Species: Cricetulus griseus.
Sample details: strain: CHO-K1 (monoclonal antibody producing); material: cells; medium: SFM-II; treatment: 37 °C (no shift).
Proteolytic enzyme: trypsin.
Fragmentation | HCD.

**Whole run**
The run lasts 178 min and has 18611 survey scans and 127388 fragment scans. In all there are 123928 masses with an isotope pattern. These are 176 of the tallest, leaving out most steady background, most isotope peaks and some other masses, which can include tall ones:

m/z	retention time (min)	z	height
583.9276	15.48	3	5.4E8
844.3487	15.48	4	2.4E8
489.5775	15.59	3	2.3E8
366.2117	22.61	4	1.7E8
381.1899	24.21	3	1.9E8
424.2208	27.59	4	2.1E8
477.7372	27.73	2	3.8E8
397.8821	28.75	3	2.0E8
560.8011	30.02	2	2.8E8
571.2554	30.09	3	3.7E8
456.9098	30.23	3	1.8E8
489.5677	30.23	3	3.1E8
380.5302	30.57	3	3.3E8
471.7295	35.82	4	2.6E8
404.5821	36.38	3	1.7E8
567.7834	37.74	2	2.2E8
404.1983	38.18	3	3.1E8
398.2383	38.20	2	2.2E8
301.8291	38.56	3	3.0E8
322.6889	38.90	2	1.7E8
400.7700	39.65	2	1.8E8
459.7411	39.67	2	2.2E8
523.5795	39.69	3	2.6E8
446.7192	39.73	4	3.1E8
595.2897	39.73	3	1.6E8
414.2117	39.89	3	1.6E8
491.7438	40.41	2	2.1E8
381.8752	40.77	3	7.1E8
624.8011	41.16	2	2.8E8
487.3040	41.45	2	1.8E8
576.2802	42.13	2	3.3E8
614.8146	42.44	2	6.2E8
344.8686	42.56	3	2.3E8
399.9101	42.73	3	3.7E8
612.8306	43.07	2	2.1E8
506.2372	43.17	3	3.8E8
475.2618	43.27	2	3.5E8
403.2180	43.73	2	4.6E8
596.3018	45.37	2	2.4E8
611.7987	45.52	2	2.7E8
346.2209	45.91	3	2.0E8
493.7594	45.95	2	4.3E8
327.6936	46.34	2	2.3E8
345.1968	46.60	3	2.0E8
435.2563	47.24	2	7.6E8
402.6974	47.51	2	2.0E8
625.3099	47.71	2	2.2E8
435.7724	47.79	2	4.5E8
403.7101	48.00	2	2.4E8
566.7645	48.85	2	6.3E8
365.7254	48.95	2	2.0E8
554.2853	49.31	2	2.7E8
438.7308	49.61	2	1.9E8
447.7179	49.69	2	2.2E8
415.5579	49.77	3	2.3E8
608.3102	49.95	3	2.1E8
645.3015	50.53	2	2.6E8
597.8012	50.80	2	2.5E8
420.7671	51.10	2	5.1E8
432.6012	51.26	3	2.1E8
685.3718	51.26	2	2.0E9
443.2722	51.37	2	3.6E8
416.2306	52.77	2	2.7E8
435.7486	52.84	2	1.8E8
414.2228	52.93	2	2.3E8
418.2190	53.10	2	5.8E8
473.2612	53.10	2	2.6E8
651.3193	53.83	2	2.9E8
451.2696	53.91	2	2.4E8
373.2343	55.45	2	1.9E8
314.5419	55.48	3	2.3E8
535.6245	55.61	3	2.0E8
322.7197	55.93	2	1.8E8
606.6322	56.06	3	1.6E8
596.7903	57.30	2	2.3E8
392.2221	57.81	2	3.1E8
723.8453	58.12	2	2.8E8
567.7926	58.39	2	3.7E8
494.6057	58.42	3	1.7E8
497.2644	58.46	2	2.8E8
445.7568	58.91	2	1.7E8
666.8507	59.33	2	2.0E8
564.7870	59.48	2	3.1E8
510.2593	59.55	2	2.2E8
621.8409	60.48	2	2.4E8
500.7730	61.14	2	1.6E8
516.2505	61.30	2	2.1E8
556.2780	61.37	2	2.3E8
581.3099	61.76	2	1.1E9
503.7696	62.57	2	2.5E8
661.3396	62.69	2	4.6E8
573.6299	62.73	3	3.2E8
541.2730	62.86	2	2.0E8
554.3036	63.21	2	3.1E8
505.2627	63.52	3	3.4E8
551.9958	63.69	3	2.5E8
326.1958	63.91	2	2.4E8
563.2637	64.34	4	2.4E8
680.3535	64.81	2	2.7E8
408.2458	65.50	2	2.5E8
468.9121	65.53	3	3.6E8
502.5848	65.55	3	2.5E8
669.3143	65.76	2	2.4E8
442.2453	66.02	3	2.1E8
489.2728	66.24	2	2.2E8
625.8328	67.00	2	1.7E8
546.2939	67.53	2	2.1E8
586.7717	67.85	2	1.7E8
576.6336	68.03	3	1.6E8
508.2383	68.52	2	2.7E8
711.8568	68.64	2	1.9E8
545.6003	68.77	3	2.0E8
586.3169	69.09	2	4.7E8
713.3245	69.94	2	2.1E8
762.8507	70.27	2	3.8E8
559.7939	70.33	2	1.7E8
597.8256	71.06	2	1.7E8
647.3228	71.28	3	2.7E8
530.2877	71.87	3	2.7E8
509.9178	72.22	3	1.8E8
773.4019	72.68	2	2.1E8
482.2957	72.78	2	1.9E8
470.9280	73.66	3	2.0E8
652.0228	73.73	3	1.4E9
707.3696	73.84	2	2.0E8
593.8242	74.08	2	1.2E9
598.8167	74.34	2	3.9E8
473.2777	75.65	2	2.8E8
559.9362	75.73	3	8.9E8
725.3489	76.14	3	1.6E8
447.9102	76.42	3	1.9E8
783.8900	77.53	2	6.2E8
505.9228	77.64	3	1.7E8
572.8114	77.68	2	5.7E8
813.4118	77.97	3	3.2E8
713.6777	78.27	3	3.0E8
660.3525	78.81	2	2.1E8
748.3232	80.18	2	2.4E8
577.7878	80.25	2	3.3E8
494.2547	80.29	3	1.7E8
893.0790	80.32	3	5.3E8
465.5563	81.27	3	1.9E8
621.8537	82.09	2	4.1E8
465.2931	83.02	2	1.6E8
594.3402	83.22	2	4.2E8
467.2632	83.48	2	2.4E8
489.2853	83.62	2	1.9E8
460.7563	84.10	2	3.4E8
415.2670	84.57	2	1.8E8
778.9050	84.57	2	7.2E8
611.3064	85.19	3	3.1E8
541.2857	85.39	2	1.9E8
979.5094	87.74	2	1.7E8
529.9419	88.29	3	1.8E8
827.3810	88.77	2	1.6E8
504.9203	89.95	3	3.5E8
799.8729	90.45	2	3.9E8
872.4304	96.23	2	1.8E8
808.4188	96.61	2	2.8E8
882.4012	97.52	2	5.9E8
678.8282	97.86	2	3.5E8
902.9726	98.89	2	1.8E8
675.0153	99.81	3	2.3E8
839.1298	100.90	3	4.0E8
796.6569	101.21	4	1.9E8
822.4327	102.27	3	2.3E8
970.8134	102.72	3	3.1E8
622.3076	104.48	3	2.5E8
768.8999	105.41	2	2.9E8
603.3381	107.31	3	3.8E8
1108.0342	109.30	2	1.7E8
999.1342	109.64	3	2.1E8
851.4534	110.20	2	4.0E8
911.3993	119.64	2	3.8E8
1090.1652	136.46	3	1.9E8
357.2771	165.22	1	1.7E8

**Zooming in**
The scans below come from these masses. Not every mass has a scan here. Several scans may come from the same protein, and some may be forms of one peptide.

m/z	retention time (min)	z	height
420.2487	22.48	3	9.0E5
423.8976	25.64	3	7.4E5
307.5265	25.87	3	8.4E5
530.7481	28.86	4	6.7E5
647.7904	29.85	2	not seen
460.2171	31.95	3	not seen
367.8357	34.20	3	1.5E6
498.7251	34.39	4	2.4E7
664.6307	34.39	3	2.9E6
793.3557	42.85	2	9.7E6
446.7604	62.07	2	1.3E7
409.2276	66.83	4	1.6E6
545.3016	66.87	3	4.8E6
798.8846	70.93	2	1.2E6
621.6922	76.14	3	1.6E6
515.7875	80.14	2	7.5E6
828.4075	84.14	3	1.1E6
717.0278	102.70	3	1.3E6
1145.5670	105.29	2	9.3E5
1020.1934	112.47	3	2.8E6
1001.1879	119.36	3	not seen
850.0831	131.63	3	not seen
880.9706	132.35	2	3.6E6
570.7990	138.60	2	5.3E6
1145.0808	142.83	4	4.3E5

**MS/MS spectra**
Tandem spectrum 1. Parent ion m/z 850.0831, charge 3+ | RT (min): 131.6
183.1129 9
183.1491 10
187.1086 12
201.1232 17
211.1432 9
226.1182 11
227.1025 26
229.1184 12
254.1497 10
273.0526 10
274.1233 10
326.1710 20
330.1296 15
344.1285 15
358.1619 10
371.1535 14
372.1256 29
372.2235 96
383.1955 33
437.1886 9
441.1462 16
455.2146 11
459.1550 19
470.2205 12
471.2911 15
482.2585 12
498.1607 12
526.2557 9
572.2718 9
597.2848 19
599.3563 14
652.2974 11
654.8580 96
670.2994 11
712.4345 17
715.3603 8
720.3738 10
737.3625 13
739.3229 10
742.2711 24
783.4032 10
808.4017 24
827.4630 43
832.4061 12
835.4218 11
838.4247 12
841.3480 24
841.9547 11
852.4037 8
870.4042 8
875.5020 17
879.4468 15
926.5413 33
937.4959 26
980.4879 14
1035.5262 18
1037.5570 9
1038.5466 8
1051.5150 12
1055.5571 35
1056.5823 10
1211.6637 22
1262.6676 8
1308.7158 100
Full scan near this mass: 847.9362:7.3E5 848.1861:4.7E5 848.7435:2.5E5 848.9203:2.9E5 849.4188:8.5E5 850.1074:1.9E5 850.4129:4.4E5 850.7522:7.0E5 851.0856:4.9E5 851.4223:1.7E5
First choice: none found

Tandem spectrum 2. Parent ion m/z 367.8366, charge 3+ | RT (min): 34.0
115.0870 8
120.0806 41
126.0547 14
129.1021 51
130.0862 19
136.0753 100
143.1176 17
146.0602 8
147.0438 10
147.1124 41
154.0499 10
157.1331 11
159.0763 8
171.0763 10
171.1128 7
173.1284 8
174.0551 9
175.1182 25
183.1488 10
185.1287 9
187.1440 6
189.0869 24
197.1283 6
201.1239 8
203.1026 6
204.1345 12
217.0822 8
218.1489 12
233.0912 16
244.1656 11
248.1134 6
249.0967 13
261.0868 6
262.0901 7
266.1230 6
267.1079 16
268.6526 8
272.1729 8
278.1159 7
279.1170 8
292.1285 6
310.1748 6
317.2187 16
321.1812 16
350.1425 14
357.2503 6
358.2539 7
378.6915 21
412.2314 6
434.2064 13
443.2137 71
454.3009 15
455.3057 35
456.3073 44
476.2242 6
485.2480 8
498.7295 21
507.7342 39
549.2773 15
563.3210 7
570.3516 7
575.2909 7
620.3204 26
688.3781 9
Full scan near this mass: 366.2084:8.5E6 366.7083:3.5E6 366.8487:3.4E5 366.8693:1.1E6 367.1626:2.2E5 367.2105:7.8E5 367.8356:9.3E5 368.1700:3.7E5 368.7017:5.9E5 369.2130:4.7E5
First choice: SEEDRYFR [secure, 99%]
Source protein: ATPase inhibitor, mitochondrial (Atp5if1, G3H1Z3)
Matched peaks: 175.12 y1 +R, 485.25 y3 +YF, 321.18 y4++ +R, 378.69 y5++ +D, 443.21 y6++ +E, 507.73 y7++ +E, 217.08 b2 +SE, 434.21 y6-H2O++, 498.73 y7-H2O++, 189.09 a2, 120.08 imm. F, 136.08 imm. Y

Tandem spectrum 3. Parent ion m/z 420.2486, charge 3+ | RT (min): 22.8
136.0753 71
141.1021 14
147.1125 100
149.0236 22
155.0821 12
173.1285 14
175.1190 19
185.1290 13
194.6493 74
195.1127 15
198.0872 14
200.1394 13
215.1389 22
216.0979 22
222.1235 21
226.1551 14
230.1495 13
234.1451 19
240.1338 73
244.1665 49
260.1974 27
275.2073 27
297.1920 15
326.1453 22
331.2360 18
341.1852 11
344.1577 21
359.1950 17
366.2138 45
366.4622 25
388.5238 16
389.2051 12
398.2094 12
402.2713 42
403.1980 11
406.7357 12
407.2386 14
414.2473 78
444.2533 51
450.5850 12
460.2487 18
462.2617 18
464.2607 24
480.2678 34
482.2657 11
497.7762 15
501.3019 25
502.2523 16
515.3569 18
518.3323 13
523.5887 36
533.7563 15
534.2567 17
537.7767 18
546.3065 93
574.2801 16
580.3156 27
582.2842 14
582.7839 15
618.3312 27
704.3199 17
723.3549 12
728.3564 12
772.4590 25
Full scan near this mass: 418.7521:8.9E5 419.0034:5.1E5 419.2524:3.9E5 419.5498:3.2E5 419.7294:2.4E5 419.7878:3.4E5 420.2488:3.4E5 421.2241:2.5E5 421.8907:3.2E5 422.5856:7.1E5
First choice: EKTKEQLAALK [secure, 99%]
Source protein: ATPase inhibitor, mitochondrial (Atp5if1, G3H1Z3)
Matched peaks: 147.11 y1 +K, 260.20 y2 +L, 331.24 y3 +A, 402.27 y4 +A, 515.36 y5 +L, 772.46 y7 +EQ, 501.30 y9++ +TK, 359.20 b3 +EKT, 240.13 b2-H2O, 341.19 b3-H2O, 230.15 a2, 414.25 precursor-H2O+++

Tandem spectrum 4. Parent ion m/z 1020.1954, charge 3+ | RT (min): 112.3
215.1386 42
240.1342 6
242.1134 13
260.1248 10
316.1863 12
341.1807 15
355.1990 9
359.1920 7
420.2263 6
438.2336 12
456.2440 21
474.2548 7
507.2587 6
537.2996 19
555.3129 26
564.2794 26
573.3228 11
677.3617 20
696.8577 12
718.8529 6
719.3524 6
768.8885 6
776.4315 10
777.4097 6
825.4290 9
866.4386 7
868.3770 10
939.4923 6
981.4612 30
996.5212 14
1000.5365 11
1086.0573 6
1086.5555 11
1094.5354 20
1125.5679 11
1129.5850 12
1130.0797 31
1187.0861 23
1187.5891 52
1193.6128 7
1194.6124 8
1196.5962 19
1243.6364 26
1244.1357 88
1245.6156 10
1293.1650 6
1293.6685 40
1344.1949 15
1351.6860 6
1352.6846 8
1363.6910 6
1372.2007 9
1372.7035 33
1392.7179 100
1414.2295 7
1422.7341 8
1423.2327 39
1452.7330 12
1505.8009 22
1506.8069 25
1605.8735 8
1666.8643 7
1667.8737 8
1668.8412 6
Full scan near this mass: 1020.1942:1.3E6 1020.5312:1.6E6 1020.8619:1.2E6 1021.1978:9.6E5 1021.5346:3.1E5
First choice: TLTGTVIDSGDGVTHVIPVAEGYVIGSC[Carbamidomethyl]IK [secure, 99%]
Source protein: Actin-related protein 3 (Actr3, G3GZE6)
Matched peaks: 420.23 y3 +C[Carbamidomethyl]IK, 507.26 y4 +S, 564.28 y5 +G, 677.36 y6 +I, 776.43 y7 +V, 939.49 y8 +Y, 996.52 y9 +G, 1125.57 y10 +E, 1196.60 y11 +A, 1392.72 y13 +PV, 696.86 y13++, 1505.80 y14 +I, 1086.06 y21++, 1129.59 y22++ +S, 1187.09 y23++ +D, 1243.64 y24++ +I, 1293.17 y25++ +V, 1372.20 y27++ +GT, 1422.73 y28++ +T, 215.14 b2 +TL, 316.19 b3 +T, 474.25 b5 +GT, 573.32 b6 +V, 1666.86 b17, 1363.69 y27-NH3++, 355.20 b4-H2O, 456.24 b5-H2O, 555.31 b6-H2O, 718.85 b15-H2O++, 242.11 internal TGT-H2O, 260.12 internal TGT, 359.19 internal TGTV, 719.35 b15-H2O++ isotope, 1086.56 y21++ isotope, 1187.59 y23++ isotope, 1506.81 y14 isotope, 1667.87 b17 isotope

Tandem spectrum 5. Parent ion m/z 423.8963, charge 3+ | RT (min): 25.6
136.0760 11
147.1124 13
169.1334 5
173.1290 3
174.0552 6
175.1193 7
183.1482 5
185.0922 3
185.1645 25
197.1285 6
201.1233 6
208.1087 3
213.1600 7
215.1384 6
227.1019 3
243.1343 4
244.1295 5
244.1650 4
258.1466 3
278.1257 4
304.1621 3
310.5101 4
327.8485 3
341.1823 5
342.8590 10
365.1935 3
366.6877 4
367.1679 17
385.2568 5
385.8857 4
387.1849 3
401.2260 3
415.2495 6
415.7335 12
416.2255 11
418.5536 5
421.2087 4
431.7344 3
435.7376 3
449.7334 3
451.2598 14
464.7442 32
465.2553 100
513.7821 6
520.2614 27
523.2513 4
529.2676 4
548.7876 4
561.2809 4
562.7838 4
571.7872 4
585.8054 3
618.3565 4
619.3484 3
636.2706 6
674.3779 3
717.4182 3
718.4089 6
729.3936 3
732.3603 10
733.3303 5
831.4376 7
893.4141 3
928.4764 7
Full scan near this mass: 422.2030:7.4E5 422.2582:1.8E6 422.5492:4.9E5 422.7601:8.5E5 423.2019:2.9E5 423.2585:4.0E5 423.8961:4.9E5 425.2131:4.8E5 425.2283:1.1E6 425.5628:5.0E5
First choice: VIEPVGNREEK [secure, 99%]
Source protein: Phosphatidylinositol 4,5-bisphosphate 3-kinase catalytic subunit alpha isoform (H671_1g3606, A0A061IHE6)
Matched peaks: 147.11 y1 +K, 732.36 y6, 366.69 y6++, 831.44 y7 +V, 416.23 y7++, 928.48 y8 +P, 464.74 y8++, 529.27 y9++ +E, 585.81 y10++ +I, 213.16 b2 +VI, 258.15 y2-H2O, 387.18 y3-H2O, 520.26 y9-H2O++, 185.16 a2

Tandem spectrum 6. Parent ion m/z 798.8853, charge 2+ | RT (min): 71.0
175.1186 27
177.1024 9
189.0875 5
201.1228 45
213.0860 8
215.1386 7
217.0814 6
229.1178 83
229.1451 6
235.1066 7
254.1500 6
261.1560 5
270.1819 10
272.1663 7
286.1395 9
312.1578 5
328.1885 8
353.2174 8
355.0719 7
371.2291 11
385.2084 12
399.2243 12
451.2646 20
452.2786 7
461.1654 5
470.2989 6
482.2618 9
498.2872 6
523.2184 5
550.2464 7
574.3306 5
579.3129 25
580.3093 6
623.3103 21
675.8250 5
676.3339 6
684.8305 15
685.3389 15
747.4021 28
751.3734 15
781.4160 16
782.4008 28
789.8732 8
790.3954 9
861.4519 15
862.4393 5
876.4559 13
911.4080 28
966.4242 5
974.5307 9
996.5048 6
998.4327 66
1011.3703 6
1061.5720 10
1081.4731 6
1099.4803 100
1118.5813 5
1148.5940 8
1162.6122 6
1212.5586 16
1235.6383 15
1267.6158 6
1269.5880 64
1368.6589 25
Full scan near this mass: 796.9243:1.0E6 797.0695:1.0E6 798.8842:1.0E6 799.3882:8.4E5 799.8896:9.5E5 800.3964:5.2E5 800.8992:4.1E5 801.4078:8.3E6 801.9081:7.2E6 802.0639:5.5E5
First choice: VEVGLTSC[Carbamidomethyl]QGDYIR [secure, 99%]
Source protein: Pre-mRNA-splicing factor ATP-dependent RNA helicase DHX16 (Dhx16, A0A8C2LR22)
Matched peaks: 175.12 y1 +R, 451.26 y3 +YI, 623.31 y5 +GD, 751.37 y6 +Q, 911.41 y7 +C[Carbamidomethyl], 998.43 y8 +S, 1099.48 y9 +T, 550.25 y9++, 1212.56 y10 +L, 1269.59 y11 +G, 1368.66 y12 +V, 684.83 y12++, 229.12 b2 +VE, 328.19 b3 +V, 385.21 b4 +G, 498.29 b5 +L, 1081.47 y9-H2O, 675.83 y12-H2O++, 201.12 a2, 470.30 a5, 789.87 precursor-H2O++, 189.09 internal TS, 215.14 internal LT, 270.18 internal VGL, 286.14 internal EVG, 371.23 internal VGLT, 399.22 internal EVGL
Likely co-fragmented peptide: GFGTSSSLNPAPSTFK, charge 2, m/z 799.40; its peaks: 482.26 y4, 579.31 y5, 747.40 y7, 974.53 y9, 1148.59 y11

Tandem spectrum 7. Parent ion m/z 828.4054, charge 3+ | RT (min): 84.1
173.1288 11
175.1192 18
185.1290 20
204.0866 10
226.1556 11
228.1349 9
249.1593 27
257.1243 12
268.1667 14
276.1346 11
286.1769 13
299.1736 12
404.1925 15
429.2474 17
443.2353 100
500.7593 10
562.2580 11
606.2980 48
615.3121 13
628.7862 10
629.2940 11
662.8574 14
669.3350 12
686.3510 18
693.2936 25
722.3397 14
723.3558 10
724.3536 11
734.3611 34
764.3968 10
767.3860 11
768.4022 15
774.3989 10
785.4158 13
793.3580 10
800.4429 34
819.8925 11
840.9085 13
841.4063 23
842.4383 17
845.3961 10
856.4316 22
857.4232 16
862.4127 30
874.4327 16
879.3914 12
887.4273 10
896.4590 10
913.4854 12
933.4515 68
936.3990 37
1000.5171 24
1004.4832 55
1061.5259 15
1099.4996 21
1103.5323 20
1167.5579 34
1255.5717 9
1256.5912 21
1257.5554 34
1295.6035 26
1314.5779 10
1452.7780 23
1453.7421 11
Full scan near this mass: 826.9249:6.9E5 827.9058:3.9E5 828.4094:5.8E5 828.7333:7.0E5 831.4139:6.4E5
First choice: ALNSQTAVQFQQYAAQQYPGNR [secure, 99%]
Source protein: Golgi resident protein GCP60 (A0A8C2LIF3)
Matched peaks: 175.12 y1 +R, 443.24 y4 +PGN, 606.30 y5 +Y, 734.36 y6 +Q, 862.41 y7 +Q, 933.45 y8 +A, 1004.48 y9 +A, 1167.56 y10 +Y, 1295.60 y11 +Q, 185.13 b2 +AL, 299.17 b3 +N, 615.31 b6 +SQT, 686.35 b7 +A, 785.42 b8 +V, 913.49 b9 +Q, 845.40 y7-NH3, 841.41 y14-NH3++, 768.40 b8-NH3, 896.46 b9-NH3, 228.13 internal LN, 257.12 internal QQ, 276.13 internal QF, 404.19 internal QFQ

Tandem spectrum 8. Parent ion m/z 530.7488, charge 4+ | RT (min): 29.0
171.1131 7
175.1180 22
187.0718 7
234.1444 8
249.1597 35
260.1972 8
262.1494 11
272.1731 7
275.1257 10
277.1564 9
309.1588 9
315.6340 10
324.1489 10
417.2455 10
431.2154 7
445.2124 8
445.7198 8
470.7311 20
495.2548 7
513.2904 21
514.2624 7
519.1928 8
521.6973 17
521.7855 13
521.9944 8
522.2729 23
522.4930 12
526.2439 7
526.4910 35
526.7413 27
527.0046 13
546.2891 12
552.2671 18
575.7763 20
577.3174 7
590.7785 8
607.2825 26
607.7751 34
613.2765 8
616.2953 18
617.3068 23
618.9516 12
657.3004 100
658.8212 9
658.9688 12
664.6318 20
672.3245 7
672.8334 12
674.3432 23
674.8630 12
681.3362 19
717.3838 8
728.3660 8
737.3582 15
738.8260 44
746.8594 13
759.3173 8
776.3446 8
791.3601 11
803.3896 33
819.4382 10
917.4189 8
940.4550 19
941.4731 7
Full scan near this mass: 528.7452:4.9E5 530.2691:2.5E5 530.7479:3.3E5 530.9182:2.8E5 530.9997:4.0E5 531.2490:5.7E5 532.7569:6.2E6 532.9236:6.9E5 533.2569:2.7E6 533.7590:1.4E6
First choice: KHHEDEIQYHEQEIER [secure, 99%]
Source protein: ATPase inhibitor, mitochondrial (Atp5if1, G3H1Z3)
Matched peaks: 175.12 y1 +R, 417.25 y3 +IE, 546.29 y4 +E, 674.34 y5 +Q, 803.39 y6 +E, 940.46 y7 +H, 470.73 y7++, 552.27 y8++ +Y, 616.30 y9++ +Q, 672.83 y10++ +I, 737.36 y11++ +E, 618.95 y14+++ +HED, 664.63 y15+++ +H, 324.15 b5++, 776.34 b6 +E, 445.21 b7++ +I, 590.78 b9++ +QY, 607.28 y9-H2O++, 607.78 y9-NH3++, 315.63 b5-NH3++, 759.32 b6-NH3, 526.24 precursor-H2O++++, 526.49 precursor-NH3++++, 519.19 internal HHED, 526.74 precursor-NH3++++ isotope

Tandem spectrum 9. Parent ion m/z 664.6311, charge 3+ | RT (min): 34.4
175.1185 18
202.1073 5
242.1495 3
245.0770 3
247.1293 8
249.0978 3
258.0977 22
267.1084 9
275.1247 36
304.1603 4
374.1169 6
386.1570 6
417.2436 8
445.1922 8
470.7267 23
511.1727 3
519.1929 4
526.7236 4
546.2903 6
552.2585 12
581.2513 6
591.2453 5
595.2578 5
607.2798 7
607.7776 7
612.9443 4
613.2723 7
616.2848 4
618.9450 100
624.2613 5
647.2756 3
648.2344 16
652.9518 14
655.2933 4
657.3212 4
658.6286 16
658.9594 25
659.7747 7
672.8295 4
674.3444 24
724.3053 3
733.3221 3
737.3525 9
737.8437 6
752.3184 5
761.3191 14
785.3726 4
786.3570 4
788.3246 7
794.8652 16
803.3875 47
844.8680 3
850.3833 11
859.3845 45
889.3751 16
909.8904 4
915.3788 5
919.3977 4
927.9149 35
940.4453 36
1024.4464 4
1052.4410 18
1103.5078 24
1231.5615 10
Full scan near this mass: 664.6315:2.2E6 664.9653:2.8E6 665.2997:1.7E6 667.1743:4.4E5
Relative to scan 8, this peptide measures about 128.09 Da lighter. Shared peaks include that scan's y6, y7, y7++, y8++, y9++, y10++, y11++ and y14+++. Shifted by that mass, divided by the ion's charge: that scan's b6 to 648.23 (b5 here), b9++ to 526.72 (b8++ here).
First choice: HHEDEIQYHEQEIER [secure, 99%]
Source protein: ATPase inhibitor, mitochondrial (Atp5if1, G3H1Z3)
Matched peaks: 175.12 y1 +R, 304.16 y2 +E, 417.24 y3 +I, 546.29 y4 +E, 674.34 y5 +Q, 803.39 y6 +E, 940.45 y7 +H, 470.73 y7++, 1103.51 y8 +Y, 552.26 y8++, 1231.56 y9 +Q, 616.28 y9++, 672.83 y10++ +I, 737.35 y11++ +E, 794.87 y12++ +D, 859.38 y13++ +E, 927.91 y14++ +H, 618.95 y14+++, 275.12 b2 +HH, 519.19 b4 +ED, 648.23 b5 +E, 761.32 b6 +I, 889.38 b7 +Q, 445.19 b7++, 1052.44 b8 +Y, 526.72 b8++, 595.26 b9++ +H, 659.77 b10++ +E, 788.32 b12++ +QE, 844.87 b13++ +I, 657.32 y5-NH3, 785.37 y6-H2O, 786.36 y6-NH3, 607.28 y9-H2O++, 607.78 y9-NH3++, 850.38 y13-H2O++, 919.40 y14-NH3++, 386.16 b3-H2O, 247.13 a2, 733.32 a6, 1024.45 a8, 658.63 precursor-H2O+++, 658.96 precursor-NH3+++, 242.15 internal IQ, 245.08 internal ED, 249.10 internal HE-H2O, 267.11 internal HE, 374.12 internal EDE

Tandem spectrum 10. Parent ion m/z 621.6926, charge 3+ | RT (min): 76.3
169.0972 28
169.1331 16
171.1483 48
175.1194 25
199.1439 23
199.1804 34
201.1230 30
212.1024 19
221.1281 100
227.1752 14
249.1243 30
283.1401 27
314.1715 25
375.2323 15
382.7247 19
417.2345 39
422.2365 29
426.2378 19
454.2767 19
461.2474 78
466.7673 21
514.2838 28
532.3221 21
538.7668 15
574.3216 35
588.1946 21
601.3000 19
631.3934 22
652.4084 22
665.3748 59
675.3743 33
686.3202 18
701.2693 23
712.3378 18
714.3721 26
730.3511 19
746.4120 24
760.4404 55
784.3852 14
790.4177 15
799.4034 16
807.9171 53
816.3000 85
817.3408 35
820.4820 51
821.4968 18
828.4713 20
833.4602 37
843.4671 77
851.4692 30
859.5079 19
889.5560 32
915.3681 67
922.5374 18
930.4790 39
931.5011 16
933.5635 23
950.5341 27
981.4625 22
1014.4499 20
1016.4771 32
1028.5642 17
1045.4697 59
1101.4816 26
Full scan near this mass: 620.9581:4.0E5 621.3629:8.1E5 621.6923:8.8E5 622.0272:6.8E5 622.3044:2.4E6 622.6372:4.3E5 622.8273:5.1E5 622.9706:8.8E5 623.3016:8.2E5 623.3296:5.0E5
First choice: VKVEPVPAISPATLGAASR [secure, 99%]
Source protein: Forkhead box protein K2 (Foxk2, A0A9J7GAX0)
Matched peaks: 175.12 y1 +R, 461.25 y5, 574.32 y6 +L, 675.37 y7 +T, 746.41 y8 +A, 843.47 y9 +P, 422.24 y9++, 652.41 b6, 375.23 b7++ +P, 820.48 b8 +A, 933.56 b9 +I

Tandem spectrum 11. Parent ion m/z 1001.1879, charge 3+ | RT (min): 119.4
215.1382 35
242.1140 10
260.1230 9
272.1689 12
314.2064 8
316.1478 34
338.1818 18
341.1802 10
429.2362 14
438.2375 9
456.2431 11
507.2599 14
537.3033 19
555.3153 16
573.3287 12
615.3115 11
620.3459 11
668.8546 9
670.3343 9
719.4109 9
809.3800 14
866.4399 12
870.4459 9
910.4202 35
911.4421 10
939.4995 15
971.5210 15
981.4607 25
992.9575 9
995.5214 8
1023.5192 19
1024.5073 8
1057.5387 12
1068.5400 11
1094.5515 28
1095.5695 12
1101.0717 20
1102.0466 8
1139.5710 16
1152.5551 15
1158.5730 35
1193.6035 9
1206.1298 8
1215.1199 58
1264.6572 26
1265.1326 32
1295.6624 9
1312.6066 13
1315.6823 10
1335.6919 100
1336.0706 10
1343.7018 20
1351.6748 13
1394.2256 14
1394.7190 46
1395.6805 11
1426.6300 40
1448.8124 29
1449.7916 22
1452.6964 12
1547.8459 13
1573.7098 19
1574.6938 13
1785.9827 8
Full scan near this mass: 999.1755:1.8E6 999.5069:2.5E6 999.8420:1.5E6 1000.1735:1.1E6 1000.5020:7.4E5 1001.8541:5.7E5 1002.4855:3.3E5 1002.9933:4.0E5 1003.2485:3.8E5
Against scan 4, the neutral mass is about 57.02 Da lighter. Recurring here: scan 4's b2 and b6. Moved by the same mass: scan 4's y5 to 507.26, y6 to 620.35, y7 to 719.41, y9 to 939.50, y10 to 1068.54.
First choice: TLTGTVIDSGDGVTHVIPVAEGYVIGSCIK [secure, 99%]
Source protein: Actin-related protein 3 (Actr3, G3GZE6)
Matched peaks: 507.26 y5, 620.35 y6 +I, 719.41 y7 +V, 939.50 y9 +GY, 1068.54 y10 +E, 1139.57 y11 +A, 1335.69 y13 +PV, 1547.85 y15 +VI, 1785.98 y17 +TH, 971.52 y19++ +GV, 1057.54 y21++ +GD, 1101.07 y22++ +S, 1158.57 y23++ +D, 1215.12 y24++ +I, 1264.66 y25++ +V, 1343.70 y27++ +GT, 1394.23 y28++ +T, 215.14 b2 +TL, 573.33 b6, 1206.13 y24-H2O++, 456.24 b5-H2O, 555.32 b6-H2O, 870.45 b9-H2O, 995.52 precursor-NH3+++, 242.11 internal TGT-H2O, 260.12 internal TGT, 314.21 internal TVI, 316.15 internal IDS, 338.18 internal VTH, 429.24 internal TVID, 1394.72 y28++ isotope

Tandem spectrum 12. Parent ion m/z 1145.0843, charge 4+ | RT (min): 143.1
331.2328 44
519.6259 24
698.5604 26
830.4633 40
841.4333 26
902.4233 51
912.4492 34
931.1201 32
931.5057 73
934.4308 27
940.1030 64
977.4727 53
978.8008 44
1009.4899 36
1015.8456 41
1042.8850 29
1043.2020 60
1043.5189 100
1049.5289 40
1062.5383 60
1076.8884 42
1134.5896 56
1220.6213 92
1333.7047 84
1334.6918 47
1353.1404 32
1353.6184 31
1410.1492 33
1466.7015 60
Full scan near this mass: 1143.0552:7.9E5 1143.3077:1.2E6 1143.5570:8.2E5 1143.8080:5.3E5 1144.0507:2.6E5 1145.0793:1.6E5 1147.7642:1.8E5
First choice: no reliable match

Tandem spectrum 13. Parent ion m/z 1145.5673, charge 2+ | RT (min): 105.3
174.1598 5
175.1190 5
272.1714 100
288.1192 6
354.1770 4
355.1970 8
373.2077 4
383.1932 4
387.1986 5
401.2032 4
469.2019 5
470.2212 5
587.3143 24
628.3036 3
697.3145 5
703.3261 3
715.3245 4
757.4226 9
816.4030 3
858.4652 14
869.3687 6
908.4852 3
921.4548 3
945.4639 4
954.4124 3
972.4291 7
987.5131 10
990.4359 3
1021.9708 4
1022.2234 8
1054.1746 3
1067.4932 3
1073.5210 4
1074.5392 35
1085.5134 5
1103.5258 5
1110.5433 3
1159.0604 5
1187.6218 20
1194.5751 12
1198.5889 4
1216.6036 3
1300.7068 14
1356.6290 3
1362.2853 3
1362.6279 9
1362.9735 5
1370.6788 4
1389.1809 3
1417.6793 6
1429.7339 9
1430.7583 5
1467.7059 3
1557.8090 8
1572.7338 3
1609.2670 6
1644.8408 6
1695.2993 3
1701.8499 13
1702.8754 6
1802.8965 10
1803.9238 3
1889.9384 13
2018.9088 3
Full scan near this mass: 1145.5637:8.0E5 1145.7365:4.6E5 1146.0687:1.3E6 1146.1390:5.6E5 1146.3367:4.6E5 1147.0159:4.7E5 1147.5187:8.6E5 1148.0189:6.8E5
First choice: ETGISTGSQELLSETGISLDPR [secure, 99%]
Source protein: Inhibitor of nuclear factor kappa-B kinase subunit alpha (H671_3g8863, A0A061IBQ6)
Matched peaks: 175.12 y1 +R, 272.17 y2 +P, 387.20 y3 +D, 587.31 y5 +SL, 757.42 y7 +GI, 858.47 y8 +T, 987.51 y9 +E, 1074.54 y10 +S, 1187.62 y11 +L, 1300.71 y12 +L, 1429.73 y13 +E, 1557.81 y14 +Q, 1644.84 y15 +S, 1701.85 y16 +G, 1802.90 y17 +T, 1889.94 y18 +S, 945.46 y18++, 288.12 b3 +ETG, 401.20 b4 +I, 990.44 b10, 1103.53 b11 +L, 1216.60 b12 +L, 383.19 b4-H2O, 470.22 b5-H2O, 715.32 b8-H2O, 972.43 b10-H2O, 1085.51 b11-H2O, 1198.59 b12-H2O, 1572.73 b16-H2O, 373.21 a4

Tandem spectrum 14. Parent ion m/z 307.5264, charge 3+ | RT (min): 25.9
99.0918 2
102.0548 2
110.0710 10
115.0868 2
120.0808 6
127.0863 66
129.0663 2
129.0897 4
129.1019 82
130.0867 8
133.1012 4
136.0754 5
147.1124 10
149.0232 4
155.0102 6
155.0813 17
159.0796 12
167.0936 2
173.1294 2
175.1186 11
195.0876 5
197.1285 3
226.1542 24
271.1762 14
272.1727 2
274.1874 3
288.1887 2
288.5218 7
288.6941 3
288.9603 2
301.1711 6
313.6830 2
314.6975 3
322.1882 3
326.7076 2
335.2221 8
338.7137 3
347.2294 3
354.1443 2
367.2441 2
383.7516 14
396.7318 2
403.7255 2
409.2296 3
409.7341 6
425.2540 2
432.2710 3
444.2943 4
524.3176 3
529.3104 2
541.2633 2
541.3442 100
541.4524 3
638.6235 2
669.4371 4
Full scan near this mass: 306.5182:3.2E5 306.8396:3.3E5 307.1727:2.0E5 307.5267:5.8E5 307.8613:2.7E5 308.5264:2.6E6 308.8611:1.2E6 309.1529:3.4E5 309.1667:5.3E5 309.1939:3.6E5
First choice: GPPKPGIVR [secure, 99%]
Source protein: Transcriptional repressor beta isoform 1 (H671_1g1482, A0A061ILZ3)
Matched peaks: 175.12 y1 +R, 274.19 y2 +V, 444.29 y4 +GI, 541.34 y5 +P, 271.18 y5++, 669.44 y6 +K, 335.22 y6++, 383.75 y7++ +P, 432.27 y8++ +P, 288.52 y8+++, 155.08 b2 +GP, 524.32 y5-NH3, 326.71 y6-NH3++, 127.09 a2, 226.15 internal PK

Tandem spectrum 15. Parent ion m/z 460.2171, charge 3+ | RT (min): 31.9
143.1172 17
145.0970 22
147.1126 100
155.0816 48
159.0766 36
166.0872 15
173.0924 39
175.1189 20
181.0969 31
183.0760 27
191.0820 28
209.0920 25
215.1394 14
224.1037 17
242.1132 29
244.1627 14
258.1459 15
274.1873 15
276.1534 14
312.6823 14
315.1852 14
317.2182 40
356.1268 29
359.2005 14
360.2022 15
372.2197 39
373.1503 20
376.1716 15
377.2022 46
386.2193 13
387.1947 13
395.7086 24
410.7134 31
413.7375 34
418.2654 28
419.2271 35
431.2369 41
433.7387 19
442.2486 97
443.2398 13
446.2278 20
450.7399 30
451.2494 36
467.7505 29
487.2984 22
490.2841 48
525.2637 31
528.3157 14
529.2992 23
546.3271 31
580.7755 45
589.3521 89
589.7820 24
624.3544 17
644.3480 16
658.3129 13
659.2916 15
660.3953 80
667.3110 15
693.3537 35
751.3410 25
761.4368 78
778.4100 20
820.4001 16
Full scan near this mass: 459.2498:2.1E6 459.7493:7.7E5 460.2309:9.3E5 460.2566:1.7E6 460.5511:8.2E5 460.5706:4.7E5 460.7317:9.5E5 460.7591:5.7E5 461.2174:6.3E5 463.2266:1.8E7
First choice: EAEDYFHSRPK [secure, 99%]
Source protein: Pyridoxine-5'-phosphate oxidase (Pnpo, G3H5U1)
Matched peaks: 147.11 y1 +K, 244.16 y2 +P, 487.30 y4 +SR, 624.35 y5 +H, 312.68 y5++, 386.22 y6++ +F, 467.75 y7++ +Y, 525.26 y8++ +D, 589.78 y9++ +E, 580.78 y9-H2O++, 183.08 b2-H2O, 173.09 a2
Likely co-fragmented peptide: GTTAVLTEK, charge 2, m/z 460.26; its peaks: 159.08 b2, 276.15 y2, 377.20 y3, 490.28 y4, 589.35 y5, 660.40 y6, 761.44 y7

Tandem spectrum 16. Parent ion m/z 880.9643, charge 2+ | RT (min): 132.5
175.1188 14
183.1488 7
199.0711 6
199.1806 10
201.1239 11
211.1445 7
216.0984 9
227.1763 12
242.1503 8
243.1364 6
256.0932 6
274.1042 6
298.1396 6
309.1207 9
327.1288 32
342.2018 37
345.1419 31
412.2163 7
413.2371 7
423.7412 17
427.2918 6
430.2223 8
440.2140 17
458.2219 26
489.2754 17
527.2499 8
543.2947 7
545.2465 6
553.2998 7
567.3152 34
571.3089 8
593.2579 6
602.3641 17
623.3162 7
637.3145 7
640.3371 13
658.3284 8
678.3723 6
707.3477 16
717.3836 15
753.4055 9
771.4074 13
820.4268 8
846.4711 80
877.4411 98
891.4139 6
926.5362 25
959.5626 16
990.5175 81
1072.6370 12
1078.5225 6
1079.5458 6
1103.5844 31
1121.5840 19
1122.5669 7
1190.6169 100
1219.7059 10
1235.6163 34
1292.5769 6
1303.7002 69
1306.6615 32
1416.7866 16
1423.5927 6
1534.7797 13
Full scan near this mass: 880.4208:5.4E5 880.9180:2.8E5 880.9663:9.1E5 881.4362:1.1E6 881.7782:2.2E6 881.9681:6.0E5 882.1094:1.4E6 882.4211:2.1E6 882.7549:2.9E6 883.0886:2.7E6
First choice: ESQILSLLC[Carbamidomethyl]DIGSGIR [secure, 99%]
Source protein: Inhibitor of nuclear factor kappa-B kinase subunit alpha (H671_3g8863, A0A061IBQ6)
Matched peaks: 175.12 y1 +R, 489.28 y5, 602.36 y6 +I, 717.38 y7 +D, 990.52 y9 +LC[Carbamidomethyl], 1103.58 y10 +L, 1190.62 y11 +S, 1303.70 y12 +L, 1416.79 y13 +I, 345.14 b3 +ESQ, 458.22 b4 +I, 571.31 b5 +L, 658.33 b6 +S, 543.29 y10-H2O++, 199.07 b2-H2O, 327.13 b3-H2O, 440.21 b4-H2O, 553.30 b5-H2O, 640.34 b6-H2O, 753.41 b7-H2O, 201.12 internal LS, 216.10 internal SQ, 242.15 internal QI, 427.29 internal ILSL
Likely co-fragmented peptide: ILDIANMLGLSNTVMR, charge 2, m/z 880.97; its peaks: 227.18 b2, 342.20 b3, 707.35 y6, 771.41 b7, 820.43 y7, 1121.58 y10, 1235.62 y11, 1306.66 y12

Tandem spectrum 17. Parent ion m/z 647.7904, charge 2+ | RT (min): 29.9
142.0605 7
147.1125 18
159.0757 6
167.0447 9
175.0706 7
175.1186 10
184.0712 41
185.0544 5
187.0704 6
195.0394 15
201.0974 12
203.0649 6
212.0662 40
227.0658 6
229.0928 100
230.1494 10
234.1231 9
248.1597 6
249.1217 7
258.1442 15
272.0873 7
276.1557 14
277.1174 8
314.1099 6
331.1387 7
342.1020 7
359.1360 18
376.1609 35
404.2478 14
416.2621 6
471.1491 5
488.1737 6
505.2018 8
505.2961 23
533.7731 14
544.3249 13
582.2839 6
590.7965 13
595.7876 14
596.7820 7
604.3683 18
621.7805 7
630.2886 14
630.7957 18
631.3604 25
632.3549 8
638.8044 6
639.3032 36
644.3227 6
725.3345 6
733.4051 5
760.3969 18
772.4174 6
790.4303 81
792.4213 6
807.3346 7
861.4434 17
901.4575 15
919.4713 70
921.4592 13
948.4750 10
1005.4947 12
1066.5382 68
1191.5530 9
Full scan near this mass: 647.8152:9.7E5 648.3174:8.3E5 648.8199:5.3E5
First choice: DSSGSTESGAGAIR [probable, 90%]
Source protein: ATPase inhibitor, mitochondrial (Atp5if1, G3H1Z3)
Matched peaks: 175.12 y1 +R, 416.26 y4 +GAI, 544.32 y6 +GA, 631.36 y7 +S, 760.40 y8 +E, 861.44 y9 +T, 948.48 y10 +S, 1005.49 y11 +G, 203.06 b2 +DS, 185.05 b2-H2O, 272.09 b3-H2O, 175.07 a2

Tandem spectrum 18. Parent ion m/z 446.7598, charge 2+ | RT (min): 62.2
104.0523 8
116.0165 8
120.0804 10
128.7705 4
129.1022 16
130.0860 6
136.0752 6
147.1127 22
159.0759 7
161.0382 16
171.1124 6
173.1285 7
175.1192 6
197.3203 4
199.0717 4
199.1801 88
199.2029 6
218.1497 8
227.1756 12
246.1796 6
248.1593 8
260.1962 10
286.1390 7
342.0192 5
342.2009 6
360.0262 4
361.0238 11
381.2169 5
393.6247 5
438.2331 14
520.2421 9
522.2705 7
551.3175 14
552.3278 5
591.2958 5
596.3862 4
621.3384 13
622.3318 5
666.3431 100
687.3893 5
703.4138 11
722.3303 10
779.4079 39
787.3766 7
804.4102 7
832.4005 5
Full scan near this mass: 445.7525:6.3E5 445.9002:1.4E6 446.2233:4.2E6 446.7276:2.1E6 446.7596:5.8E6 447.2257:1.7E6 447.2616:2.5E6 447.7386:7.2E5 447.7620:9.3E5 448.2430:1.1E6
First choice: IIDLGYAK [secure, 99%]
Source protein: Inhibitor of nuclear factor kappa-B kinase subunit alpha (H671_3g8863, A0A061IBQ6)
Matched peaks: 147.11 y1 +K, 218.15 y2 +A, 381.22 y3 +Y, 438.23 y4 +G, 551.32 y5 +L, 666.34 y6 +D, 227.18 b2 +II, 342.20 b3 +D, 129.10 y1-H2O, 130.09 y1-NH3, 199.18 a2, 171.11 internal LG, 286.14 internal DLG, 136.08 imm. Y

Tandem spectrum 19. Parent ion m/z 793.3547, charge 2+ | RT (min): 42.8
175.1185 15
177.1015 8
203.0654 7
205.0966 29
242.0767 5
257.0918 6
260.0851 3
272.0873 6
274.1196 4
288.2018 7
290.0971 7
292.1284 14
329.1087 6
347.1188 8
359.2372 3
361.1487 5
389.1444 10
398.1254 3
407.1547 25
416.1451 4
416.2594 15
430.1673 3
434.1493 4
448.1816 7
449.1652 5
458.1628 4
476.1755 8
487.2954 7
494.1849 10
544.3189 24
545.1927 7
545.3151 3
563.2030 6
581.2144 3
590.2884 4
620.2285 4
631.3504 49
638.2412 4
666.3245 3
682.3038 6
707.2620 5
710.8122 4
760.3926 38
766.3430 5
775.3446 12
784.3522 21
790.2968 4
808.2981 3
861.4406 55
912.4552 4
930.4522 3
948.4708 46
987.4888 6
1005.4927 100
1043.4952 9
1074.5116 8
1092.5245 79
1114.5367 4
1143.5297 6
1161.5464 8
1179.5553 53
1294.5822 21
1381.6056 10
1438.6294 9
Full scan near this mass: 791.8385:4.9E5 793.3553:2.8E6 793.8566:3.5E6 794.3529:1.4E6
Relative to scan 17, the neutral mass is about 291.13 Da heavier. The peaks in common include that scan's y1, y4, y6, y7, y8, y9, y10 and y11. Shifted by that mass: that scan's b2 to 494.18 (b5 here).
First choice: FGSDSSGSTESGAGAIR [secure, 99%]
Source protein: ATPase inhibitor, mitochondrial (Atp5if1, G3H1Z3)
Matched peaks: 175.12 y1 +R, 288.20 y2 +I, 359.24 y3 +A, 416.26 y4 +G, 487.30 y5 +A, 544.32 y6 +G, 631.35 y7 +S, 760.39 y8 +E, 861.44 y9 +T, 948.47 y10 +S, 1005.49 y11 +G, 1092.52 y12 +S, 1179.56 y13 +S, 1294.58 y14 +D, 1381.61 y15 +S, 1438.63 y16 +G, 205.10 b2 +FG, 292.13 b3 +S, 407.15 b4 +D, 494.18 b5 +S, 581.21 b6 +S, 638.24 b7 +G, 930.45 y10-H2O, 987.49 y11-H2O, 1074.51 y12-H2O, 1161.55 y13-H2O, 682.30 y15-H2O++, 710.81 y16-H2O++, 274.12 b3-H2O, 389.14 b4-H2O, 476.18 b5-H2O, 563.20 b6-H2O, 620.23 b7-H2O, 707.26 b8-H2O, 177.10 a2, 784.35 precursor-H2O++, 203.07 internal SD, 242.08 internal GSD-H2O, 260.09 internal GSD, 272.09 internal SDS-H2O, 290.10 internal SDS, 347.12 internal GSDS

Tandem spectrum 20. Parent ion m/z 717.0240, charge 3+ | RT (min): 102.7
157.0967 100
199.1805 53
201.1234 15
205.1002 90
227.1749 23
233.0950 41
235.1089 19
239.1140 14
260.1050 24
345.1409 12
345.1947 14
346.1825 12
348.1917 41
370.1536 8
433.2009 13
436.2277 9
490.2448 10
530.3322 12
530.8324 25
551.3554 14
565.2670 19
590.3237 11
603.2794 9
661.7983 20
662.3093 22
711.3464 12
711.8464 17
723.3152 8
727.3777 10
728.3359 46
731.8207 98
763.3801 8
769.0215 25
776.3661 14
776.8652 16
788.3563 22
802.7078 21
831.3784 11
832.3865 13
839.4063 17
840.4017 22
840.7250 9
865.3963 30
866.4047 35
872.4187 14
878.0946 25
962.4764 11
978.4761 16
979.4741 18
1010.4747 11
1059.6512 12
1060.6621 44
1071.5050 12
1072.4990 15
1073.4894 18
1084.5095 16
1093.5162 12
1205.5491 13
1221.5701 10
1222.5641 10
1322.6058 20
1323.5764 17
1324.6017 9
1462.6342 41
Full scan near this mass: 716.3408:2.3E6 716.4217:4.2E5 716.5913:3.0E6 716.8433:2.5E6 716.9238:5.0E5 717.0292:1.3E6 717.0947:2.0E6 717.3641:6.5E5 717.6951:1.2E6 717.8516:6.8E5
First choice: IISFLLPC[Carbamidomethyl]DESFHSLQSR [probable, 90%]
Source protein: Inhibitor of nuclear factor kappa-B kinase subunit alpha (H671_3g8863, A0A061IBQ6)
Matched peaks: 590.32 y5, 727.38 y6 +H, 1205.55 y10, 603.28 y10++, 1462.63 y12 +PC[Carbamidomethyl], 731.82 y12++, 788.36 y13++ +L, 227.17 b2 +II, 1073.49 y9-NH3, 979.47 b17-NH3++, 199.18 a2, 711.35 precursor-NH3+++, 348.19 internal ISF

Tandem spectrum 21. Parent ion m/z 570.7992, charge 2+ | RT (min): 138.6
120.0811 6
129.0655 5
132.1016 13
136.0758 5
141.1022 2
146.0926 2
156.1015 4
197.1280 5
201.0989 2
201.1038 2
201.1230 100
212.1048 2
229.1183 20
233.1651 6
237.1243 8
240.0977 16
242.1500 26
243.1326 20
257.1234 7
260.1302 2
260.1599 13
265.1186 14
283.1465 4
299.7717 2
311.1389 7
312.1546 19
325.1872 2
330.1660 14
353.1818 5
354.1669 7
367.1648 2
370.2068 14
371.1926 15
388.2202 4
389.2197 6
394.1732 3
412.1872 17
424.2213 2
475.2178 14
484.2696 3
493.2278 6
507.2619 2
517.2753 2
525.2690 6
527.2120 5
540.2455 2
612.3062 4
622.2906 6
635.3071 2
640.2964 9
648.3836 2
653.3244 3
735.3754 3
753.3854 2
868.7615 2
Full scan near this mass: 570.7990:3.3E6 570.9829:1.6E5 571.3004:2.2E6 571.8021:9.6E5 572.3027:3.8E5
First choice: DITYFIQQL [secure, 99%]
Source protein: Actin-related protein 3 (Actr3, G3GZE6)
Matched peaks: 132.10 y1 +L, 260.16 y2 +Q, 388.22 y3 +Q, 229.12 b2 +DI, 330.17 b3 +T, 493.23 b4 +Y, 640.30 b5 +F, 753.39 b6 +I, 242.15 y2-H2O, 243.13 y2-NH3, 370.21 y3-H2O, 371.19 y3-NH3, 484.27 y4-NH3, 312.15 b3-H2O, 475.22 b4-H2O, 622.29 b5-H2O, 735.38 b6-H2O, 201.12 a2, 612.31 a5, 237.12 internal TY-CO, 257.12 internal QQ, 265.12 internal TY, 283.15 internal YF-CO, 311.14 internal YF, 389.22 internal FIQ, 394.17 internal TYF-H2O, 412.19 internal TYF, 424.22 internal YFI, 517.28 internal FIQQ, 525.27 internal ITYF, 120.08 imm. F, 136.08 imm. Y

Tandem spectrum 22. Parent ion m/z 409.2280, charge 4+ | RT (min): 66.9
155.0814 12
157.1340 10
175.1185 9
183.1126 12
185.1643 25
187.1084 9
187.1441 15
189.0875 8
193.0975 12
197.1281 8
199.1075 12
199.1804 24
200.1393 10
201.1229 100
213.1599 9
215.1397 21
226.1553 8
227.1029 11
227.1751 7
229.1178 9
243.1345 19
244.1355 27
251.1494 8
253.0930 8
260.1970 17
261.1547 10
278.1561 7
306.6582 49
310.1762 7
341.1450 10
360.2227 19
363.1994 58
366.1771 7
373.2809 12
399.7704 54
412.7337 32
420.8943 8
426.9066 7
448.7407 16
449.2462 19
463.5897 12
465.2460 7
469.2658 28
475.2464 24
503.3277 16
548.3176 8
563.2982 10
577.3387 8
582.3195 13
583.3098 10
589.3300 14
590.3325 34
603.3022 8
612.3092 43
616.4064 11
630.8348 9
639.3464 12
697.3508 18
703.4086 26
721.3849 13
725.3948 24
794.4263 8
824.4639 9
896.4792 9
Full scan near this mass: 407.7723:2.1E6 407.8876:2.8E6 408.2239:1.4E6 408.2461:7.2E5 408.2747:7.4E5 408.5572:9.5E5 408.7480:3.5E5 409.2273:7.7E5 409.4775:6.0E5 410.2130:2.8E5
First choice: DLKPENIVLHDVGGK [secure, 99%]
Source protein: Inhibitor of nuclear factor kappa-B kinase subunit alpha (H671_3g8863, A0A061IBQ6)
Matched peaks: 261.15 y3 +GGK, 360.22 y4 +V, 475.25 y5 +D, 612.31 y6 +H, 306.66 y6++, 725.39 y7 +L, 363.20 y7++, 824.46 y8 +V, 412.73 y8++, 639.35 y12++, 469.27 y13+++ +K, 229.12 b2 +DL, 583.31 b5 +KPE, 697.35 b6 +N, 187.11 y2-NH3, 630.83 y12-NH3++, 201.12 a2, 185.16 internal IV-CO, 199.11 internal PE-CO, 213.16 internal IV, 226.16 internal KP, 227.10 internal PE, 251.15 internal LH, 253.09 internal HD, 341.15 internal PEN, 366.18 internal LHD, 465.25 internal VLHD

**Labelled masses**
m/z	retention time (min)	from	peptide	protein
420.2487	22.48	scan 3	EKTKEQLAALK	Atp5if1
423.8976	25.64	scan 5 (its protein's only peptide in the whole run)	VIEPVGNREEK	Phosphatidylinositol 4,5-bisphosphate 3-kinase catalytic subunit alpha isoform (A0A061IHE6) (rests on one peptide)
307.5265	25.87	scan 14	GPPKPGIVR	Transcriptional repressor beta isoform 1 (A0A061ILZ3)
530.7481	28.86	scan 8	KHHEDEIQYHEQEIER	Atp5if1
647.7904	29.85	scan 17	DSSGSTESGAGAIR	Atp5if1
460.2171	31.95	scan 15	EAEDYFHSRPK	Pnpo
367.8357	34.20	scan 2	SEEDRYFR	Atp5if1
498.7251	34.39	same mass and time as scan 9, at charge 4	HHEDEIQYHEQEIER	Atp5if1
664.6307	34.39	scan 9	HHEDEIQYHEQEIER	Atp5if1
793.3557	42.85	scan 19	FGSDSSGSTESGAGAIR	Atp5if1
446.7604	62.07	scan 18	IIDLGYAK	Inhibitor of nuclear factor kappa-B kinase subunit alpha (A0A061IBQ6)
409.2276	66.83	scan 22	DLKPENIVLHDVGGK	Inhibitor of nuclear factor kappa-B kinase subunit alpha (A0A061IBQ6)
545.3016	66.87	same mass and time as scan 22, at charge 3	DLKPENIVLHDVGGK	Inhibitor of nuclear factor kappa-B kinase subunit alpha (A0A061IBQ6)
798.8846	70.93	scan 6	VEVGLTSC[Carbamidomethyl]QGDYIR	Dhx16
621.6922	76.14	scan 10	VKVEPVPAISPATLGAASR	Foxk2
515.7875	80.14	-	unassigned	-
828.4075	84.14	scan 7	ALNSQTAVQFQQYAAQQYPGNR	Golgi resident protein GCP60 (A0A8C2LIF3)
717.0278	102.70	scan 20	IISFLLPC[Carbamidomethyl]DESFHSLQSR	Inhibitor of nuclear factor kappa-B kinase subunit alpha (A0A061IBQ6)
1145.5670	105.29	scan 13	ETGISTGSQELLSETGISLDPR	Inhibitor of nuclear factor kappa-B kinase subunit alpha (A0A061IBQ6)
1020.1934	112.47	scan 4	TLTGTVIDSGDGVTHVIPVAEGYVIGSC[Carbamidomethyl]IK	Actr3
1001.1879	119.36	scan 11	TLTGTVIDSGDGVTHVIPVAEGYVIGSCIK	Actr3
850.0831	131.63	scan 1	unassigned	-
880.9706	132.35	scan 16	ESQILSLLC[Carbamidomethyl]DIGSGIR	Inhibitor of nuclear factor kappa-B kinase subunit alpha (A0A061IBQ6)
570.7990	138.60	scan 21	DITYFIQQL	Actr3
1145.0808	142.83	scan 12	unassigned	-

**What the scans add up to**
- Scans 2, 3, 8, 9, 17 and 19: 6 peptides of ATPase inhibitor, mitochondrial (Atp5if1, G3H1Z3). These scans cover residues 25-41 and 53-87 of its 106 residues.
- Scans 4, 11 and 21: 2 peptides of Actin-related protein 3 (Actr3, G3GZE6). These scans cover residues 162-191 and 199-207 of its 418 residues.
- Scans 13, 16, 18, 20 and 22: 5 peptides of Inhibitor of nuclear factor kappa-B kinase subunit alpha (H671_3g8863, A0A061IBQ6). These scans cover residues 127-142, 153-167, 172-179, 332-349 and 353-374 of its 1009 residues.